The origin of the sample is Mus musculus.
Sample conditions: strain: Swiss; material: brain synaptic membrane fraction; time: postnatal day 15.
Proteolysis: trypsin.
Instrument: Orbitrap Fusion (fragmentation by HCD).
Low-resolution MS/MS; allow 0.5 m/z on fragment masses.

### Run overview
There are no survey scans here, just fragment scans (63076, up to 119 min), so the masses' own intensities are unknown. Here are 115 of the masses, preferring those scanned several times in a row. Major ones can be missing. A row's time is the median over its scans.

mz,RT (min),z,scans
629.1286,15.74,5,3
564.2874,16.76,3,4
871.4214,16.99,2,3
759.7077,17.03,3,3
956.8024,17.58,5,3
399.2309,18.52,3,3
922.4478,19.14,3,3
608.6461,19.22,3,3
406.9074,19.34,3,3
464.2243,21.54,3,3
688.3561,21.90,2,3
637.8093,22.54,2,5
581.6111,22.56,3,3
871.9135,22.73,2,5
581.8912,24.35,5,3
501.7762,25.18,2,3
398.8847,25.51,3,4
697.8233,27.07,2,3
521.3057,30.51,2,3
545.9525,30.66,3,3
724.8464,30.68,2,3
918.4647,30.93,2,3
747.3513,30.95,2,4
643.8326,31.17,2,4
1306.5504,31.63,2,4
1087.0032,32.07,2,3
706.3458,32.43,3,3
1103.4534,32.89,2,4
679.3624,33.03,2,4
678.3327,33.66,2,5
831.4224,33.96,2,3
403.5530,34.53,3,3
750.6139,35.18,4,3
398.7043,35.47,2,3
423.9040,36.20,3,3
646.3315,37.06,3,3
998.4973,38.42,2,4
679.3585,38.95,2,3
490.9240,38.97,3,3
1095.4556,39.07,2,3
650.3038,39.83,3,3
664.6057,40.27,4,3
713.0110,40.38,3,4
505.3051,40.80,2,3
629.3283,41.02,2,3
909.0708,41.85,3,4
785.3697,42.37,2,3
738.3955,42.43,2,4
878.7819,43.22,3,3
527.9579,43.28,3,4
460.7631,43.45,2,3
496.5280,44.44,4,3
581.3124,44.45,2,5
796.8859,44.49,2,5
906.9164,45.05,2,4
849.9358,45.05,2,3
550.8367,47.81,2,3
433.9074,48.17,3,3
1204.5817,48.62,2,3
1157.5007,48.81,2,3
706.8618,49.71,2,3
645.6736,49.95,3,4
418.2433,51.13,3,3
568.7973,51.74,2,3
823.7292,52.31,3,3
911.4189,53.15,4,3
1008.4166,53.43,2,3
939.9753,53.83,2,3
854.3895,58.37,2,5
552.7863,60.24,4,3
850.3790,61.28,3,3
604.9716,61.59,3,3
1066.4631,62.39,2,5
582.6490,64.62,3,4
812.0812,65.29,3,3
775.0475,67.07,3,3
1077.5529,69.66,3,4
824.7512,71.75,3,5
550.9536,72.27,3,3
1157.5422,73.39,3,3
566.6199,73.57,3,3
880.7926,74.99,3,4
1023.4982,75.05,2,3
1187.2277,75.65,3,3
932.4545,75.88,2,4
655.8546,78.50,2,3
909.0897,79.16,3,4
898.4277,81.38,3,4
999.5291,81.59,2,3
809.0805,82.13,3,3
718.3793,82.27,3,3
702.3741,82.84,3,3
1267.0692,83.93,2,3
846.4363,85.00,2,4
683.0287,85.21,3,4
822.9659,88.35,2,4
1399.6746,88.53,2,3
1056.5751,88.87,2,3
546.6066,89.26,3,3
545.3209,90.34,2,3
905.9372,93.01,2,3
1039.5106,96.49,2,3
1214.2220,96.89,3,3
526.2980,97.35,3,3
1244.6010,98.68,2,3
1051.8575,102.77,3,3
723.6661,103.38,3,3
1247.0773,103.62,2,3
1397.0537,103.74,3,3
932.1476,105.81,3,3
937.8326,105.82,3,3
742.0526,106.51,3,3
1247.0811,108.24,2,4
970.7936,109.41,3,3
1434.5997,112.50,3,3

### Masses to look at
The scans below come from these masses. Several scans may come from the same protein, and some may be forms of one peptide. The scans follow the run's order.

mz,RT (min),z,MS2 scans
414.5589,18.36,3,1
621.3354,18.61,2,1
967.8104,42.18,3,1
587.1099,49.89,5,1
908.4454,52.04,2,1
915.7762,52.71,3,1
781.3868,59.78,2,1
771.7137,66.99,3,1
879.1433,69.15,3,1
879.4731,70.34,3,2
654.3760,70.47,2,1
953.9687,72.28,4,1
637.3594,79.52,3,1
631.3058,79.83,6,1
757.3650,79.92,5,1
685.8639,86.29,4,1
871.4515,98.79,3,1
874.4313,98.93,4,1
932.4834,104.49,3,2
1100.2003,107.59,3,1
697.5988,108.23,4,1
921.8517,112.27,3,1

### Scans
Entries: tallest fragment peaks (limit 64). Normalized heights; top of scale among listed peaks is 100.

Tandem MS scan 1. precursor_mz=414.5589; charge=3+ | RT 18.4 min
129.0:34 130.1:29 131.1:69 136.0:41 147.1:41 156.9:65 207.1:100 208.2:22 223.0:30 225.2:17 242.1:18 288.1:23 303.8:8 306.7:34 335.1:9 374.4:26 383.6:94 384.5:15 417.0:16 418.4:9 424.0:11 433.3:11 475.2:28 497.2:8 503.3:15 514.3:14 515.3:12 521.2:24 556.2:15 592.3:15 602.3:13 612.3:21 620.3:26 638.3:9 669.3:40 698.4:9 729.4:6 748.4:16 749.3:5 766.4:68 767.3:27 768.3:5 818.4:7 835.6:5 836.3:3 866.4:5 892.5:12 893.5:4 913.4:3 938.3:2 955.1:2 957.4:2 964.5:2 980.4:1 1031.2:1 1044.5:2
Hits: {"LQSFPGHTGAVK": "high, 99%"}
Ion assignments: [(129.0, "y1-H2O"), (147.1, "y1"), (242.1, "b2"), (306.7, "y6(2+)"), (335.1, "y7(2+)"), (383.6, "y8(2+)"), (475.2, "y5"), (612.3, "y6"), (669.3, "y7"), (748.4, "y8-H2O"), (766.4, "y8"), (913.4, "y9")]

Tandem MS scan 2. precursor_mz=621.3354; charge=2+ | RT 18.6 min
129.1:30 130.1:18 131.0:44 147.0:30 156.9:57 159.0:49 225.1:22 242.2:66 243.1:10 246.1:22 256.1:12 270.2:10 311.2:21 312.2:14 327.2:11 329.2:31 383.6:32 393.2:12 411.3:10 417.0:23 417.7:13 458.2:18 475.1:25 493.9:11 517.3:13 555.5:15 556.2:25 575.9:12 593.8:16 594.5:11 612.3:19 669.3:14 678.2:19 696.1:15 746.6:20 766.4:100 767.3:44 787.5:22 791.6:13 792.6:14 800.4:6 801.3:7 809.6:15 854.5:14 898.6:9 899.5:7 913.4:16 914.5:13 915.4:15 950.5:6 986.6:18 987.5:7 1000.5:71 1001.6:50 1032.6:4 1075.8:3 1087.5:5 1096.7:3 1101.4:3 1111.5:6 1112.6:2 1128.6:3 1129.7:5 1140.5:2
Same neutral mass as scan 1, in a different charge state and at about the same time. Shared peaks include scan 1's b2, y1, y7, y8, y8(2+) and y9.
Hits: {"LQSFPGHTGAVK": "high, 99%"}
Ion assignments: [(129.1, "y1-H2O"), (147.0, "y1"), (225.1, "b2-NH3"), (242.2, "b2"), (246.1, "y2"), (311.2, "b3-H2O"), (329.2, "b3"), (383.6, "y8(2+)"), (458.2, "b4-H2O or y5-NH3"), (556.2, "b5-NH3"), (669.3, "y7"), (766.4, "y8"), (913.4, "y9"), (1000.5, "y10"), (1001.6, "y10 M+1"), (1111.5, "y11-NH3"), (1112.6, "y11-NH3 M+1"), (1128.6, "y11")]

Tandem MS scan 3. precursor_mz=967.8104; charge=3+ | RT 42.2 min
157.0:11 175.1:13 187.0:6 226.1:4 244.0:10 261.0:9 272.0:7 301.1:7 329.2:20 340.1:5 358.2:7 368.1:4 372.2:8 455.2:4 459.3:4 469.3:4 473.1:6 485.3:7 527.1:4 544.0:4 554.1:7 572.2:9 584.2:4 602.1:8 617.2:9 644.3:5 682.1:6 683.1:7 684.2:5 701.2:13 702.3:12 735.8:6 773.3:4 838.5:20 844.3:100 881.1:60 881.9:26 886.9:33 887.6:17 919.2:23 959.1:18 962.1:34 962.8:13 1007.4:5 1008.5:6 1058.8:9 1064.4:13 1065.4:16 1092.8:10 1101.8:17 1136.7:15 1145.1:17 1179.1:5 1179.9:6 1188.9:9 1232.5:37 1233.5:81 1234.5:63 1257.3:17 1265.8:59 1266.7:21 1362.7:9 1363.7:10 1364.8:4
Hits: {"AGDQPGSSSSQASPGLLSFSAPSGSRPGRR": "fairly high, 90%"}
Ion assignments: [(157.0, "y1-H2O"), (175.1, "y1"), (226.1, "b3-H2O"), (244.0, "b3"), (372.2, "b4"), (469.3, "b5"), (485.3, "y4"), (683.1, "b8-NH3"), (844.3, "y26(3+)"), (886.9, "y27(3+)"), (962.1, "precursor-H2O(3+)"), (1092.8, "y22-H2O(2+)"), (1101.8, "y22(2+)"), (1145.1, "y23(2+)"), (1188.9, "y24(2+)"), (1265.8, "y26(2+)")]

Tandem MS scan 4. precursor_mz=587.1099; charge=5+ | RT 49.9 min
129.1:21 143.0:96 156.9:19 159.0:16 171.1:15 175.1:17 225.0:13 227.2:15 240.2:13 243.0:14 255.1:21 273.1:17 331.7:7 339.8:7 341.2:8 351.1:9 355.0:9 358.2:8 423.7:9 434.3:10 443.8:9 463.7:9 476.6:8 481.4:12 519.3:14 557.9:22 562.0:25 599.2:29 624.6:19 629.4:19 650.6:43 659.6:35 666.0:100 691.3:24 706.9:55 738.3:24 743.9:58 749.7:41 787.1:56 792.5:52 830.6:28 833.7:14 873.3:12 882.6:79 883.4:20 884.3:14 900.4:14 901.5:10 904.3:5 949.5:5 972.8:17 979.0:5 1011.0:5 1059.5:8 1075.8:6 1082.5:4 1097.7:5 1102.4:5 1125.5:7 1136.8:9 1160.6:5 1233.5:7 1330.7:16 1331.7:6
Hits: {"GLGSQLEEPEKPHAQPPVHLQSLFHR": "high, 99%"}
Ion assignments: [(143.0, "a2"), (156.9, "y2(2+) or y1-H2O"), (171.1, "b2"), (175.1, "y1"), (519.3, "y8(2+)"), (659.6, "y5"), (666.0, "y11(2+)"), (706.9, "y18(3+)"), (749.7, "y19(3+)"), (792.5, "b15-H2O(2+)"), (830.6, "y21(3+)"), (882.6, "y15(2+)"), (900.4, "y7"), (901.5, "y7 M+1"), (1011.0, "y17(2+)"), (1059.5, "y18(2+)"), (1136.8, "y9 or b21(2+)"), (1233.5, "y10"), (1330.7, "y11"), (1331.7, "y11 M+1")]

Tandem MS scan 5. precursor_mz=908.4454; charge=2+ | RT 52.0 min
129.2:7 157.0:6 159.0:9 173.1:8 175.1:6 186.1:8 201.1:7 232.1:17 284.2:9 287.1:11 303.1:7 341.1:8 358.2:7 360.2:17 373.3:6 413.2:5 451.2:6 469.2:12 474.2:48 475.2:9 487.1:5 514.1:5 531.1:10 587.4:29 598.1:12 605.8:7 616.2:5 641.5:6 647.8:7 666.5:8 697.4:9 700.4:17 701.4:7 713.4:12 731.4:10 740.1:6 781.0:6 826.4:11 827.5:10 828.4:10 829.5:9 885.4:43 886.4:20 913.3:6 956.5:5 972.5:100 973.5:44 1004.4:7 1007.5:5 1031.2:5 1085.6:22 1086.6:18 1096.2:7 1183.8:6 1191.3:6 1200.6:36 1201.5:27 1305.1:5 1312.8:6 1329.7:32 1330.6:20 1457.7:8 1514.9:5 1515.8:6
Hits: {"EATGQEDISGQLINGAGR": "high, 99%"}
Ion assignments: [(173.1, "a2"), (175.1, "y1"), (201.1, "b2"), (232.1, "y2"), (284.2, "b3-H2O"), (303.1, "y3"), (341.1, "b4-H2O"), (360.2, "y4"), (469.2, "b5-H2O"), (474.2, "y5"), (475.2, "y5 M+1"), (587.4, "y6"), (598.1, "b6-H2O"), (616.2, "b6"), (700.4, "y7"), (701.4, "y7 M+1"), (713.4, "b7-H2O"), (731.4, "b7"), (826.4, "b8-H2O"), (828.4, "y8"), (885.4, "y9"), (886.4, "y9 M+1"), (913.3, "b9-H2O"), (972.5, "y10"), (973.5, "y10 M+1"), (1085.6, "y11"), (1086.6, "y11 M+1"), (1200.6, "y12"), (1201.5, "y12 M+1"), (1312.8, "y13-NH3"), (1329.7, "y13"), (1330.6, "y13 M+1"), (1457.7, "y14"), (1514.9, "y15"), (1515.8, "y15 M+1")]

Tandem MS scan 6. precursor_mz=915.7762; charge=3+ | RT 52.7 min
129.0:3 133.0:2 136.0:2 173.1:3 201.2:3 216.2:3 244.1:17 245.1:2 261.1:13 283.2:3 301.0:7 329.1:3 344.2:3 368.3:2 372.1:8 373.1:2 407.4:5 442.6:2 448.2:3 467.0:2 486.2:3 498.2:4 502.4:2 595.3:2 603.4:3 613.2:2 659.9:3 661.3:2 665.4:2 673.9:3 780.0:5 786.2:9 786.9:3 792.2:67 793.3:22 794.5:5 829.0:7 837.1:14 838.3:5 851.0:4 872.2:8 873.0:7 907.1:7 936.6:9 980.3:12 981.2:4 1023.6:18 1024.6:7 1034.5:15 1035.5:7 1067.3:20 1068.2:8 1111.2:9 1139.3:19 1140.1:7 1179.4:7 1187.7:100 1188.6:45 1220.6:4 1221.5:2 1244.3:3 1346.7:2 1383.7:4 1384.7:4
Against scan 3, this peptide measures about 156.10 Da lighter. Recurring here: that scan's b3 and b4. Shifted by that mass, divided by the ion's charge: that scan's y4 to 329.1 (y3 here), y22(2+) to 1023.6 (y21(2+) here), y23(2+) to 1067.3 (y22(2+) here), y26(2+) to 1187.7 (y25(2+) here), y26(3+) to 792.2 (y25(3+) here).
Hits: {"AGDQPGSSSSQASPGLLSFSAPSGSRPGR": "high, 99%"}
Ion assignments: [(129.0, "b2"), (216.2, "a3"), (244.1, "b3"), (329.1, "y3"), (344.2, "a4"), (372.1, "b4"), (373.1, "b4 M+1"), (407.4, "y8(2+)"), (603.4, "y12(2+)"), (613.2, "b7"), (659.9, "y13(2+)"), (786.2, "y25-H2O(3+)"), (792.2, "y25(3+)"), (837.1, "y17(2+)"), (936.6, "y19(2+)"), (980.3, "y20(2+)"), (1023.6, "y21(2+)"), (1067.3, "y22(2+)"), (1139.3, "y24(2+)"), (1187.7, "y25(2+)")]

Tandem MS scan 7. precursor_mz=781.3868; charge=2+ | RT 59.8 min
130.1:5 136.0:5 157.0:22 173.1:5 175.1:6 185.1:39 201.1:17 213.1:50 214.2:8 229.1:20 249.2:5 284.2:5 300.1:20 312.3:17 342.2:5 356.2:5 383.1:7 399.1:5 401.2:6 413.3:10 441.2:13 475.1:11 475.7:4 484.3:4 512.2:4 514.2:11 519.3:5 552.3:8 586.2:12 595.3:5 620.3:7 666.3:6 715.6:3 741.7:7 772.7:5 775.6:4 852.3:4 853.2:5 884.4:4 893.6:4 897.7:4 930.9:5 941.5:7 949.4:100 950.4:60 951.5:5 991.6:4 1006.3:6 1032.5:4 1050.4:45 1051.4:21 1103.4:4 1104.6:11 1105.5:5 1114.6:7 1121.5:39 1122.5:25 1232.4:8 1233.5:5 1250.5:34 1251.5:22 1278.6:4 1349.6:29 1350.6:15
Hits: {"LVVEATPCETGWTR": "high, 99%"}
Ion assignments: [(175.1, "y1"), (185.1, "a2"), (213.1, "b2"), (284.2, "a3"), (312.3, "b3"), (413.3, "a4"), (441.2, "b4"), (475.1, "y8(2+)"), (484.3, "a5"), (512.2, "b5"), (519.3, "y4"), (595.3, "b6-H2O"), (620.3, "y5"), (852.3, "y7"), (949.4, "y8"), (950.4, "y8 M+1"), (1032.5, "y9-H2O"), (1050.4, "y9"), (1051.4, "y9 M+1"), (1103.4, "y10-H2O"), (1121.5, "y10"), (1122.5, "y10 M+1"), (1232.4, "y11-H2O"), (1250.5, "y11"), (1251.5, "y11 M+1"), (1349.6, "y12"), (1350.6, "y12 M+1")]

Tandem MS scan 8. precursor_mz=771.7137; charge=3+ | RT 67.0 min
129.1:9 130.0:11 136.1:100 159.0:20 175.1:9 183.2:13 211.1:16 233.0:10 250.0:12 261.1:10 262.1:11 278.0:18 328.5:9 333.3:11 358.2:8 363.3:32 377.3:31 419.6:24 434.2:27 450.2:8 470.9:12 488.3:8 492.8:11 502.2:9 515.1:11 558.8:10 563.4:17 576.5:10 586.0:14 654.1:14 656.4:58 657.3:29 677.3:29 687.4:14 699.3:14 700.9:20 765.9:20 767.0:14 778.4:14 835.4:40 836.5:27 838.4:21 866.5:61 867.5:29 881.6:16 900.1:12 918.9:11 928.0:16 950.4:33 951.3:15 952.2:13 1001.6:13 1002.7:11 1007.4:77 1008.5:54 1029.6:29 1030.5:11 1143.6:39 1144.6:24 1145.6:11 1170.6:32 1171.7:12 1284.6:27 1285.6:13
Hits: {"TVRLWPLYNYGDGTNETASR": "high, 99%"}
Ion assignments: [(136.1, "imm. Y"), (159.0, "imm. W"), (175.1, "y1"), (183.2, "b2-H2O"), (262.1, "y2"), (333.3, "y3"), (377.3, "b6(2+)"), (434.2, "y4"), (563.4, "y5"), (586.0, "y11(2+)"), (654.1, "b10(2+)"), (656.4, "b5"), (657.3, "b5 M+1"), (677.3, "y6"), (765.9, "precursor-H2O(3+)"), (778.4, "y7"), (835.4, "y8"), (836.5, "y8 M+1"), (866.5, "b7"), (867.5, "b7 M+1"), (950.4, "y9"), (951.3, "y9 M+1"), (1001.6, "a8"), (1007.4, "y10"), (1008.5, "y10 M+1"), (1029.6, "b8"), (1030.5, "b8 M+1"), (1143.6, "b9"), (1144.6, "b9 M+1"), (1170.6, "y11"), (1171.7, "y11 M+1"), (1284.6, "y12"), (1285.6, "y12 M+1")]

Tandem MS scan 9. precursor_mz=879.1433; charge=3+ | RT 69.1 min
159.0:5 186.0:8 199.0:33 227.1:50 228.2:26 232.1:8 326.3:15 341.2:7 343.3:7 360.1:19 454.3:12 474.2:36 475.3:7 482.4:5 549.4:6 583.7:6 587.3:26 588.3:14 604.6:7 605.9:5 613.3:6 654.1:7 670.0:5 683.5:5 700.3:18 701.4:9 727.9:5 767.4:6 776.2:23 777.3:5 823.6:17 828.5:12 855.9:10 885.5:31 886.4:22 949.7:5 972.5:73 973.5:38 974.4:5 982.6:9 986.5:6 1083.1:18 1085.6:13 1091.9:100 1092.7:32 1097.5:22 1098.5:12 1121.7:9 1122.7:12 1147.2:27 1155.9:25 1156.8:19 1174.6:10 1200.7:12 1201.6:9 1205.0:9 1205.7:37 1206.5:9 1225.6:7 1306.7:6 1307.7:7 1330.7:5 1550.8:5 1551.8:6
Compared with scan 5, this peptide measures about 819.53 Da heavier. The peaks in common include scan 5's y5, y6, y7, y8, y9, y10, y11 and y12. Shifted by that mass: scan 5's b7 to 1550.8 (b14 here).
Hits: {"LLVQPIREATGQEDISGQLINGAGR": "high, 99%"}
Ion assignments: [(199.0, "a2"), (227.1, "b2"), (232.1, "y2"), (326.3, "b3"), (360.1, "y4"), (454.3, "b4"), (474.2, "y5"), (587.3, "y6"), (654.1, "b12(2+)"), (700.3, "y7"), (701.4, "y7 M+1"), (776.2, "b14(2+)"), (823.6, "b15-H2O(2+)"), (828.5, "y8"), (885.5, "y9"), (886.4, "y9 M+1"), (949.7, "b8"), (972.5, "y10"), (973.5, "y10 M+1"), (986.5, "y19(2+)"), (1083.1, "y21-NH3(2+) or y21-H2O(2+)"), (1085.6, "y11"), (1091.9, "y21(2+)"), (1121.7, "b10"), (1155.9, "y22(2+)"), (1200.7, "y12"), (1201.6, "y12 M+1"), (1205.0, "y23(2+)"), (1306.7, "b12"), (1550.8, "b14")]

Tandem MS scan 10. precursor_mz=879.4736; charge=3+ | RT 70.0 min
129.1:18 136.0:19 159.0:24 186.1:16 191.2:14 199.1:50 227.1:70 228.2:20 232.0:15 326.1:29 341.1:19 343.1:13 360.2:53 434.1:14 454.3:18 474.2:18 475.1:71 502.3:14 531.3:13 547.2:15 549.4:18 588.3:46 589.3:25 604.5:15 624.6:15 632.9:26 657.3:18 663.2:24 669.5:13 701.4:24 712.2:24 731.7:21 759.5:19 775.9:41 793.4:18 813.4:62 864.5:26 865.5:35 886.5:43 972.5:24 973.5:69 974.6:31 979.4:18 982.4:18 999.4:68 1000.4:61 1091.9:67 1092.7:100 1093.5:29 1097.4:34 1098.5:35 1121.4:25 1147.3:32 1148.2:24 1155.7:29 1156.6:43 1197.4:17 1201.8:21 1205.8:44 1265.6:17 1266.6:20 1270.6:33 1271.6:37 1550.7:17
Relative to scan 9, the neutral mass is about 0.99 Da heavier. Shared peaks include that scan's b2, b3, b4, b14, b14(2+), y2, y4 and y21(2+).
Hits: {"LLVQPIREATGQEDISGQLIN[Deamidated]GAGR": "high, 98%"}
Ion assignments: [(199.1, "a2"), (227.1, "b2"), (232.0, "y2"), (326.1, "b3"), (343.1, "y4-NH3"), (360.2, "y4"), (454.3, "b4"), (475.1, "y5"), (588.3, "y6"), (657.3, "y13-NH3(2+) or y13-H2O(2+)"), (701.4, "y7"), (775.9, "b14(2+)"), (886.5, "y9"), (973.5, "y10"), (974.6, "y10 M+1"), (1091.9, "y21(2+)"), (1205.8, "y23(2+)"), (1550.7, "b14")]

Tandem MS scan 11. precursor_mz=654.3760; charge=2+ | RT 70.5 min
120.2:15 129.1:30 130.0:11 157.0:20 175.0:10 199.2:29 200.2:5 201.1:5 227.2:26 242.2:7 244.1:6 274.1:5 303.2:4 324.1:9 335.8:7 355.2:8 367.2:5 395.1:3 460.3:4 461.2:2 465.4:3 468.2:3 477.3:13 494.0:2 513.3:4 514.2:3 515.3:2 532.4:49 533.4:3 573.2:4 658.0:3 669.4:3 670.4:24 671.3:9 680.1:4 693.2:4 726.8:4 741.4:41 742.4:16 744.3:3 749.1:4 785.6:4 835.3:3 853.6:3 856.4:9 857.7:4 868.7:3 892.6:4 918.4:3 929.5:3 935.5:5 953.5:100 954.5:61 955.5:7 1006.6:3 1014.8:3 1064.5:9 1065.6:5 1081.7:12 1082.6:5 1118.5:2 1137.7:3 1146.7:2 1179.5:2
Hits: {"ILQPDAPLWVR": "high, 99%"}
Ion assignments: [(157.0, "y1-H2O"), (175.0, "y1"), (199.2, "a2"), (227.2, "b2"), (274.1, "y2"), (335.8, "y5(2+)"), (355.2, "b3"), (460.3, "y3"), (477.3, "y8(2+)"), (532.4, "y9-H2O(2+)"), (573.2, "y4"), (670.4, "y5"), (671.3, "y5 M+1"), (741.4, "y6"), (742.4, "y6 M+1"), (856.4, "y7"), (935.5, "y8-H2O"), (953.5, "y8"), (954.5, "y8 M+1"), (1006.6, "a9"), (1064.5, "y9-NH3"), (1065.6, "y9-NH3 M+1"), (1081.7, "y9"), (1082.6, "y9 M+1")]

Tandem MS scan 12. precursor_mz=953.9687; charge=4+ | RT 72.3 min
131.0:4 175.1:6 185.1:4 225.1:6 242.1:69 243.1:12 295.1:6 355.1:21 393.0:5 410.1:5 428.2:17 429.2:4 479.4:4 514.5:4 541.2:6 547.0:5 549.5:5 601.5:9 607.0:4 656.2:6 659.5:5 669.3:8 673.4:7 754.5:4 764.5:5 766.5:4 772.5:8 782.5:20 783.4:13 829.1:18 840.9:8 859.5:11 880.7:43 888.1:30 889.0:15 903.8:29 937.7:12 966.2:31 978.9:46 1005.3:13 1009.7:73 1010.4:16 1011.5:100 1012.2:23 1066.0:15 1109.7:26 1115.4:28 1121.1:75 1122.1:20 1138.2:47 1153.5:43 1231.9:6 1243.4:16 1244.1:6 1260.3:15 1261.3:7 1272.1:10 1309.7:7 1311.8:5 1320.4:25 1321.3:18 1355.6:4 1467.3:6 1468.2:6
Hits: {"IQIPDSQPQS[Phospho]PGPLGSLSGVGSSGGLSNRNEDNALKR": "fairly high, 90%"}
Ion assignments: [(175.1, "y1"), (225.1, "b2-NH3"), (242.1, "b2"), (355.1, "b3"), (601.5, "y5"), (673.4, "y20(3+)"), (764.5, "b7-H2O"), (772.5, "y14(2+)"), (782.5, "b7"), (783.4, "b7 M+1"), (829.1, "y25(3+)"), (859.5, "y16(2+)"), (880.7, "y27(3+)"), (888.1, "y17(2+)"), (937.7, "y18(2+)"), (966.2, "y19(2+)"), (978.9, "y29(3+)"), (1009.7, "y20(2+)"), (1011.5, "y30(3+) or b20-H2O(2+)"), (1066.0, "y21(2+)"), (1109.7, "y22(2+)"), (1121.1, "y33(3+) or y34-H3PO4(3+)"), (1138.2, "y23(2+)"), (1153.5, "y34(3+)"), (1243.4, "y25(2+) or b27-H3PO4(2+)"), (1272.1, "y26(2+)"), (1320.4, "y27(2+)"), (1467.3, "y30-H3PO4(2+)")]

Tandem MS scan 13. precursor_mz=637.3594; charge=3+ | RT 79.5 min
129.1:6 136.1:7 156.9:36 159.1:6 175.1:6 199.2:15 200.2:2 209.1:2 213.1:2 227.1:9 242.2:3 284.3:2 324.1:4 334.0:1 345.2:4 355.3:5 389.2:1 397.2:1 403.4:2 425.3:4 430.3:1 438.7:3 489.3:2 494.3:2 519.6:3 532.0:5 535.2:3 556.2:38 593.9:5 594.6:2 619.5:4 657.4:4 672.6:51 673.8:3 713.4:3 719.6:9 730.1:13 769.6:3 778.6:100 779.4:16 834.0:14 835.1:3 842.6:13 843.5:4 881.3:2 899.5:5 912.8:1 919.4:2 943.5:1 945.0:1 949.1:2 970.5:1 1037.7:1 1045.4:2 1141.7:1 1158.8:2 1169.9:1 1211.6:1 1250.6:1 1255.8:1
Relative to scan 11, the neutral mass is about 602.32 Da heavier. The peaks in common include scan 11's b2, b3 and y1. Shifted by that mass, divided by the ion's charge: that scan's y8(2+) to 778.6 (y13(2+) here).
Hits: {"ILQPDAPLWVRFEAVR": "high, 99%"}
Ion assignments: [(156.9, "y1-H2O"), (159.1, "imm. W"), (175.1, "y1"), (199.2, "a2"), (209.1, "b2-H2O"), (227.1, "b2"), (345.2, "y3"), (355.3, "b3"), (438.7, "y7(2+)"), (519.6, "y13(3+)"), (532.0, "y8(2+)"), (556.2, "y14-H2O(3+)"), (672.6, "y11(2+)"), (730.1, "y12(2+)"), (778.6, "y13(2+)"), (842.6, "y14(2+)")]

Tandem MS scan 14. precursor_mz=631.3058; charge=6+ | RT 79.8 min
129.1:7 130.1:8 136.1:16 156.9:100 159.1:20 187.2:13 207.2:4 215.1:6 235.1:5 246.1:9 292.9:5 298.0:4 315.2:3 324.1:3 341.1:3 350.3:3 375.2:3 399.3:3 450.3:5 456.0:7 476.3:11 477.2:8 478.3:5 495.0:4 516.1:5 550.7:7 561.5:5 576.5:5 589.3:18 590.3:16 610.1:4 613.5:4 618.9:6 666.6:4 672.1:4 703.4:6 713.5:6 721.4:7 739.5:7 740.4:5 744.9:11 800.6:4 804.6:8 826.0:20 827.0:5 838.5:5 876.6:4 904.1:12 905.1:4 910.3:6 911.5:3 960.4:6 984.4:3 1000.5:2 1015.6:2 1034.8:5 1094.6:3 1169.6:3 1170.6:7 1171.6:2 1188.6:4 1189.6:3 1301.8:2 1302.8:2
Hits: {"SAHGLSGNWLAYWQYEIGVSQQDAHFHFHQIR": "fairly high, 90%"}
Ion assignments: [(136.1, "imm. Y"), (156.9, "y1-H2O"), (399.3, "y3-NH3"), (826.0, "y13(2+)"), (904.1, "y15(2+)"), (910.3, "b9"), (911.5, "b9 M+1"), (960.4, "y16(2+)"), (984.4, "y7"), (1094.6, "b11"), (1170.6, "y19(2+)")]

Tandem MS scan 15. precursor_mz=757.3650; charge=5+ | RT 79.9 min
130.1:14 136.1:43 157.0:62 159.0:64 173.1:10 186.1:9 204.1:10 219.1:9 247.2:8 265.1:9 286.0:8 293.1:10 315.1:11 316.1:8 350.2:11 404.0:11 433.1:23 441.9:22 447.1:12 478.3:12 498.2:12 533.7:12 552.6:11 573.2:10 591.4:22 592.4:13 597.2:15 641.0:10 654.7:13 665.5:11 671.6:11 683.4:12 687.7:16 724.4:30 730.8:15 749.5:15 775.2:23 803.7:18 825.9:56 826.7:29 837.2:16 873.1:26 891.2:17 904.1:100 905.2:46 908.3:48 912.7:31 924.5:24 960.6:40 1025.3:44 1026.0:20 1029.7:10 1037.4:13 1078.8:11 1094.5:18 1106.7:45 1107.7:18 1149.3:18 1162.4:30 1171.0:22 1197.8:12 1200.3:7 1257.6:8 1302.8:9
The same neutral mass as scan 14, in a different charge state and at about the same time. Recurring here: that scan's b11, y13(2+), y15(2+), y16(2+) and y19(2+).
Hits: {"SAHGLSGNWLAYWQYEIGVSQQDAHFHFHQIR": "fairly high, 90%"}
Ion assignments: [(136.1, "imm. Y"), (157.0, "y1-H2O"), (683.4, "y5-NH3"), (724.4, "b8"), (825.9, "y13(2+)"), (904.1, "y15(2+)"), (960.6, "y16(2+)"), (1025.3, "y17(2+)"), (1094.5, "b11"), (1106.7, "y18(2+) or y27(3+)"), (1171.0, "y19(2+)"), (1257.6, "b12")]

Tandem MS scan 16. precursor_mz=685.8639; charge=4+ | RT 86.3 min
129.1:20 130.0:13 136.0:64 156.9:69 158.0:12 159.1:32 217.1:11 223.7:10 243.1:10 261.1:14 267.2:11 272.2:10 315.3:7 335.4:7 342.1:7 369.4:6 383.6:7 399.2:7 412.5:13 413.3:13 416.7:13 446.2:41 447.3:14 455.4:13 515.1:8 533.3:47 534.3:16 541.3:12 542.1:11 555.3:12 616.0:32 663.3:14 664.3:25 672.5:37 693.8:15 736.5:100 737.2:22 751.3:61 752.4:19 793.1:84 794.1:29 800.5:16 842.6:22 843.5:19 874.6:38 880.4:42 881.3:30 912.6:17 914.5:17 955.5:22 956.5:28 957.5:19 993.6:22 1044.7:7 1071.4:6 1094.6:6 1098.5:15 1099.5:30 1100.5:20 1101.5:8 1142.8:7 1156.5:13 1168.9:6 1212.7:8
Hits: {"KIIPNHELVGELAGLYLESMSPSSR": "high, 99%"}
Ion assignments: [(136.0, "imm. Y"), (223.7, "y4(2+)"), (267.2, "y5(2+)"), (416.7, "b7(2+)"), (446.2, "y4"), (447.3, "y4 M+1"), (533.3, "y5"), (534.3, "y5 M+1"), (616.0, "b11(2+)"), (664.3, "y6"), (672.5, "b12(2+)"), (736.5, "b14(2+)"), (751.3, "y7"), (752.4, "y7 M+1"), (793.1, "b15(2+)"), (874.6, "b16(2+)"), (880.4, "y8"), (881.3, "y8 M+1"), (993.6, "y9"), (1044.7, "b9"), (1156.5, "y10"), (1212.7, "b11-H2O")]

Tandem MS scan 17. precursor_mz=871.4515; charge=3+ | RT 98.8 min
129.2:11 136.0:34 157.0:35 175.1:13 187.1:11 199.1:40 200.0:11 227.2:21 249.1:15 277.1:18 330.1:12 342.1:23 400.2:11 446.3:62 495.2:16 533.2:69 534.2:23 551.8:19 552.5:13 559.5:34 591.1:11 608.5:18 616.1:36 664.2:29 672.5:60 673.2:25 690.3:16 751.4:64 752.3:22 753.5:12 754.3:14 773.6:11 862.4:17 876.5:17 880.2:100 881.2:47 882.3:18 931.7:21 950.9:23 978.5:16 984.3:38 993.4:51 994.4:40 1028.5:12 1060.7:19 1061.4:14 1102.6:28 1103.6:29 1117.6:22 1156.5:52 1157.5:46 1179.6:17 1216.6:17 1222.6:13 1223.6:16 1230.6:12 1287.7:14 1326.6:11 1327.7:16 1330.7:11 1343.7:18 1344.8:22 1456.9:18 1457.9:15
Compared with scan 16, this peptide measures about 128.09 Da lighter. Shared peaks include scan 16's y4, y5, y6, y7, y8, y9 and y10. Moved by the same mass, divided by the ion's charge: that scan's b11(2+) to 551.8 (b10(2+) here), b12(2+) to 608.5 (b11(2+) here), b14(2+) to 672.5 (b13(2+) here).
Hits: {"IIPNHELVGELAGLYLESMSPSSR": "high, 99%"}
Ion assignments: [(136.0, "imm. Y"), (175.1, "y1"), (199.1, "a2"), (227.2, "b2"), (446.3, "y4"), (533.2, "y5"), (534.2, "y5 M+1"), (551.8, "b10(2+)"), (608.5, "b11(2+)"), (664.2, "y6"), (672.5, "b13(2+)"), (690.3, "y13-H2O(2+)"), (751.4, "y7"), (752.3, "y7 M+1"), (862.4, "y8-H2O"), (880.2, "y8"), (881.2, "y8 M+1"), (931.7, "b17(2+)"), (993.4, "y9"), (994.4, "y9 M+1"), (1102.6, "b10"), (1156.5, "y10"), (1157.5, "y10 M+1"), (1326.6, "y12"), (1343.7, "b13"), (1456.9, "b14"), (1457.9, "b14 M+1")]

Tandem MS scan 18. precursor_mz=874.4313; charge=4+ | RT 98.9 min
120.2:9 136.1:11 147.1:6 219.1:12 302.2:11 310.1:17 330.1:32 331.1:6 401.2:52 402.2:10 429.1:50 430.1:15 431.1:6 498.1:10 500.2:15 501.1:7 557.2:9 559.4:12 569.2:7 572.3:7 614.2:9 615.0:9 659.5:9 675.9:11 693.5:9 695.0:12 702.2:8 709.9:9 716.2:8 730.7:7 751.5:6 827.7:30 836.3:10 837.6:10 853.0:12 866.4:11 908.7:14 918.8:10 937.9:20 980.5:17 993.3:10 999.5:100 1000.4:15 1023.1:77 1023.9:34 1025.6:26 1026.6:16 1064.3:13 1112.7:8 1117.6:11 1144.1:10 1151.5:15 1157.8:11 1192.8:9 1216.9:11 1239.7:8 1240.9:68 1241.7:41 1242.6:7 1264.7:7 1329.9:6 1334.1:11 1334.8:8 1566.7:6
Hits: {"[Gln->pyro-Glu]-QAFVAGGAGSGEPPHVPHHISDVLSDITYYVYK": "high, 99%"}
Ion assignments: [(136.1, "imm. Y"), (147.1, "y1"), (302.2, "a3"), (310.1, "y2"), (330.1, "b3"), (401.2, "a4"), (429.1, "b4"), (430.1, "b4 M+1"), (500.2, "b5"), (557.2, "b6"), (572.3, "y4"), (614.2, "b7"), (827.7, "y21(3+)"), (836.3, "y6"), (908.7, "y15(2+) or b19(2+)"), (918.8, "y24(3+)"), (980.5, "y27(3+)"), (999.5, "y28(3+)"), (1023.1, "y29(3+)"), (1025.6, "y17(2+)"), (1151.5, "y9"), (1240.9, "y21(2+)"), (1334.1, "y23(2+)")]

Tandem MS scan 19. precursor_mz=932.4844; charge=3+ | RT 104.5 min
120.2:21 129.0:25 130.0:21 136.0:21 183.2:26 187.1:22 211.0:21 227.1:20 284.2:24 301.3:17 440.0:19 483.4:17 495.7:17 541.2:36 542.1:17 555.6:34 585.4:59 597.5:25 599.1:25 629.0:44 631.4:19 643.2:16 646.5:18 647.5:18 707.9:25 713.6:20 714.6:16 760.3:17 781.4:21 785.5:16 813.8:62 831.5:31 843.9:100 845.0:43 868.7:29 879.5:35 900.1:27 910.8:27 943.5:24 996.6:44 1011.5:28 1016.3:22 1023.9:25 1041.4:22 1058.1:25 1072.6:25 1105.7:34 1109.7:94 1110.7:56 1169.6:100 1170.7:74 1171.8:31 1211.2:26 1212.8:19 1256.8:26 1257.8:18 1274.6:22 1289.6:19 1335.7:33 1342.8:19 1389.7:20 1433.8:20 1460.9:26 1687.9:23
Hits: {"PGEGEEGKIVLPEGFSPIQALEELEK": "fairly high, 90%"}
Ion assignments: [(120.2, "imm. F"), (284.2, "b3"), (555.6, "b11(2+)"), (585.4, "y10(2+)"), (629.0, "y11(2+)"), (647.5, "y5"), (813.8, "b16(2+)"), (831.5, "y7"), (843.9, "y15(2+)"), (879.5, "b9-H2O"), (996.6, "b10"), (1072.6, "y9"), (1109.7, "b11"), (1110.7, "b11 M+1"), (1169.6, "y10"), (1170.7, "y10 M+1"), (1256.8, "y11"), (1257.8, "y11 M+1"), (1335.7, "b13"), (1460.9, "y13")]

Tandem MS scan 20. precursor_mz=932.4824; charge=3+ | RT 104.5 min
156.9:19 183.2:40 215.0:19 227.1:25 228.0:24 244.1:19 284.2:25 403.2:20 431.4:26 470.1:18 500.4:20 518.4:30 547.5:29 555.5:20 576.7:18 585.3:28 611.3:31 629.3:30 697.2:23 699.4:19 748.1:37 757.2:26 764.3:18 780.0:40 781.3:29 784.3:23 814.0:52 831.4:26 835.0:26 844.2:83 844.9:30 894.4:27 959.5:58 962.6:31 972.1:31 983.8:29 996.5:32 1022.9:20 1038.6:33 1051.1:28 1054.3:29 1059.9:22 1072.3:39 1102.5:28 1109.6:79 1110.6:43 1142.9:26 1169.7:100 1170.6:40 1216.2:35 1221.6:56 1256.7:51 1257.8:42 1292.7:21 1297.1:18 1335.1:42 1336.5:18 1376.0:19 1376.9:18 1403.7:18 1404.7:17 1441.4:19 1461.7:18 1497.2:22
Same precursor as scan 19 and at about the same time. Recurring here: that scan's b10, b11, b11(2+), b16(2+), y7, y10, y10(2+) and y15(2+).
Hits: {"PGEGEEGKIVLPEGFSPIQALEELEK": "fairly high, 90%"}
Ion assignments: [(284.2, "b3"), (470.1, "b5"), (518.4, "y4"), (555.5, "b11(2+)"), (585.3, "y10(2+)"), (629.3, "y5-H2O or y11(2+)"), (697.2, "b14(2+)"), (784.3, "b8"), (814.0, "b16(2+)"), (831.4, "y7"), (835.0, "y15-H2O(2+)"), (844.2, "y15(2+)"), (959.5, "y8"), (996.5, "b10"), (1109.6, "b11"), (1110.6, "b11 M+1"), (1169.7, "y10"), (1170.6, "y10 M+1"), (1256.7, "y11 or y23(2+)"), (1403.7, "y12"), (1404.7, "y12 M+1")]

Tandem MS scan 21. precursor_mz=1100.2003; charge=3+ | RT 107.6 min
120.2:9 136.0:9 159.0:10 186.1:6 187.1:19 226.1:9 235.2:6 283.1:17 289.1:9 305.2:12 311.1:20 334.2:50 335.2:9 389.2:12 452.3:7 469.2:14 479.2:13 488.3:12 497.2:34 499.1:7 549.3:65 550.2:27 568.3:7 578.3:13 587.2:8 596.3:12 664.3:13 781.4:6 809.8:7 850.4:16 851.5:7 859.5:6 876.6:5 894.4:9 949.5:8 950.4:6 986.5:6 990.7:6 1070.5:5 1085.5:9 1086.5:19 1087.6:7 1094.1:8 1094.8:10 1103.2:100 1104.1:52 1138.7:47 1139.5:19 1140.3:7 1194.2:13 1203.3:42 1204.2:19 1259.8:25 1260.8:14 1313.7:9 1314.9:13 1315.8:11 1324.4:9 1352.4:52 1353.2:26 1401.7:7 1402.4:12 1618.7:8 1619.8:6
Hits: {"SVFYVGQLEAPQYVVSCDGAVHVWDPFTGK": "high, 99%"}
Ion assignments: [(120.2, "imm. F"), (136.0, "imm. Y"), (159.0, "imm. W"), (186.1, "y2-H2O"), (187.1, "b2"), (305.2, "y3"), (334.2, "b3"), (452.3, "y4"), (469.2, "a4"), (479.2, "b4-H2O"), (497.2, "b4"), (549.3, "y5"), (550.2, "y5 M+1"), (568.3, "a5"), (578.3, "b5-H2O"), (596.3, "b5"), (664.3, "y6"), (781.4, "b7"), (809.8, "y15(2+)"), (850.4, "y7"), (851.5, "y7 M+1"), (859.5, "y16(2+)"), (894.4, "b8"), (949.5, "y8"), (950.4, "y8 M+1"), (990.7, "y18(2+)"), (1086.5, "y9"), (1087.6, "y9 M+1"), (1103.2, "y20(2+)"), (1138.7, "y21(2+)"), (1194.2, "y22-H2O(2+)"), (1203.3, "y22(2+)"), (1259.8, "y23(2+)"), (1313.7, "y12"), (1352.4, "y25(2+)"), (1401.7, "y26(2+)"), (1618.7, "y15"), (1619.8, "y15 M+1")]

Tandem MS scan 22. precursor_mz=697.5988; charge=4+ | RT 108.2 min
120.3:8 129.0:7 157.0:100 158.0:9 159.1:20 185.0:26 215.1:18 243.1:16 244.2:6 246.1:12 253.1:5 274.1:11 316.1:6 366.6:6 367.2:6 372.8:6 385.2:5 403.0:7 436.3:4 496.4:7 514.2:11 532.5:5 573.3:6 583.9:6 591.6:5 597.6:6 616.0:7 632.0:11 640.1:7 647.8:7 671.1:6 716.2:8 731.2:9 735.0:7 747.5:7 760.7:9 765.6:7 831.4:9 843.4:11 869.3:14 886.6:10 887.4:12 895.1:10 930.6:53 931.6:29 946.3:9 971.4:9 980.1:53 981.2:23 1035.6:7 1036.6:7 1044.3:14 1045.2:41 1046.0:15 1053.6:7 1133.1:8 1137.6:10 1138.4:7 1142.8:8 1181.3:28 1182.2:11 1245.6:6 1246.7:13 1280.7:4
Hits: {"ALLESWEVSQDLHHWIDLTFGYK": "high, 99%"}
Ion assignments: [(129.0, "y1-H2O"), (157.0, "a2"), (159.1, "imm. W"), (185.0, "b2"), (367.2, "y3"), (514.2, "y4 or b5"), (765.6, "y12(2+)"), (843.4, "y7"), (887.4, "y14(2+)"), (930.6, "y15(2+)"), (971.4, "y16-NH3(2+) or y16-H2O(2+)"), (980.1, "y16(2+)"), (1035.6, "y17-H2O(2+)"), (1044.3, "y17(2+)"), (1137.6, "y18(2+) or b19(2+)"), (1181.3, "y19(2+)"), (1245.6, "y20(2+)")]

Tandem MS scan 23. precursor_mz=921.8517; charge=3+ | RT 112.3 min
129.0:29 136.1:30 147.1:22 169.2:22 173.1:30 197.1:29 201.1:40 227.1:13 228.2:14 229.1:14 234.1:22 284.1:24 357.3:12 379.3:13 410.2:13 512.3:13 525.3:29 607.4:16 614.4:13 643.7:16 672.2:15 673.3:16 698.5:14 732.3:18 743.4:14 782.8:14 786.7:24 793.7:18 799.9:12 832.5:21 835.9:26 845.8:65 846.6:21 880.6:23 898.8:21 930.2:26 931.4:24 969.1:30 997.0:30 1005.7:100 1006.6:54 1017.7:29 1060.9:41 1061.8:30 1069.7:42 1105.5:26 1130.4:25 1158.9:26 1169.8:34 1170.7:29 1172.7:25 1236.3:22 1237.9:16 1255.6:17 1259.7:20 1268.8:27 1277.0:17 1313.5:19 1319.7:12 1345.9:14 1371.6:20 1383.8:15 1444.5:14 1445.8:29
Hits: {"DIPVSLQPVLDTLLQLSGPKSPMVSK with an M+1 precursor": "high, 99%"}
Ion assignments: [(129.0, "y1-H2O"), (147.1, "y1"), (201.1, "a2"), (234.1, "y2"), (512.3, "b5"), (793.7, "y15(2+)"), (845.8, "y24(3+)"), (930.2, "y9"), (931.4, "b9-H2O"), (1005.7, "y19(2+)"), (1069.7, "y20(2+)"), (1130.4, "y11"), (1169.8, "y22(2+)"), (1371.6, "y13")]

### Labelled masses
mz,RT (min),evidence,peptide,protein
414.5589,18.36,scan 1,LQSFPGHTGAVK,Wdr81
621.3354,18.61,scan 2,LQSFPGHTGAVK,Wdr81
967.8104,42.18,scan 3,AGDQPGSSSSQASPGLLSFSAPSGSRPGRR,Wdr81
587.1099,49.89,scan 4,GLGSQLEEPEKPHAQPPVHLQSLFHR,Wdr81
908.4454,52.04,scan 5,EATGQEDISGQLINGAGR,Wdr81
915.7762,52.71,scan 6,AGDQPGSSSSQASPGLLSFSAPSGSRPGR,Wdr81
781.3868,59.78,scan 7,LVVEATPCETGWTR,Wdr81
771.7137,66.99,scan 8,TVRLWPLYNYGDGTNETASR,Wdr81
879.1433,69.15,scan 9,LLVQPIREATGQEDISGQLINGAGR,Wdr81
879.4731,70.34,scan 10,LLVQPIREATGQEDISGQLIN[Deamidated]GAGR,Wdr81
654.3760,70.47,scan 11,ILQPDAPLWVR,Wdr81
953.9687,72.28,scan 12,IQIPDSQPQS[Phospho]PGPLGSLSGVGSSGGLSNRNEDNALKR,Wdr81
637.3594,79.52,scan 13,ILQPDAPLWVRFEAVR,Wdr81
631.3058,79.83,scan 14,SAHGLSGNWLAYWQYEIGVSQQDAHFHFHQIR,Wdr81
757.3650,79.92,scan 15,SAHGLSGNWLAYWQYEIGVSQQDAHFHFHQIR,Wdr81
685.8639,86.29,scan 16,KIIPNHELVGELAGLYLESMSPSSR,Wdr81
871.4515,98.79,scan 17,IIPNHELVGELAGLYLESMSPSSR,Wdr81
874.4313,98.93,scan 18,[Gln->pyro-Glu]-QAFVAGGAGSGEPPHVPHHISDVLSDITYYVYK,Wdr81
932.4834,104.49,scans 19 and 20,PGEGEEGKIVLPEGFSPIQALEELEK,Wdr81
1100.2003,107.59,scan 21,SVFYVGQLEAPQYVVSCDGAVHVWDPFTGK,Wdr81
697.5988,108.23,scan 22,ALLESWEVSQDLHHWIDLTFGYK,Wdr81
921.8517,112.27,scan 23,DIPVSLQPVLDTLLQLSGPKSPMVSK with an M+1 precursor,Wdr81

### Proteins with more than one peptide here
- Scans 1, 2, 3, 4, 5, 6, 7, 8, 9, 10, 11, 12, 13, 14, 15, 16, 17, 18, 19, 20, 21, 22 and 23: 19 peptides of WD repeat-containing protein 81 (Wdr81, Q5ND34). These scans cover residues 420-452, 528-550, 606-644, 670-699, 707-732, 740-765, 785-800, 809-834, 1495-1519, 1561-1597, 1602-1645, 1664-1683 and 1692-1721 of its 1934 residues.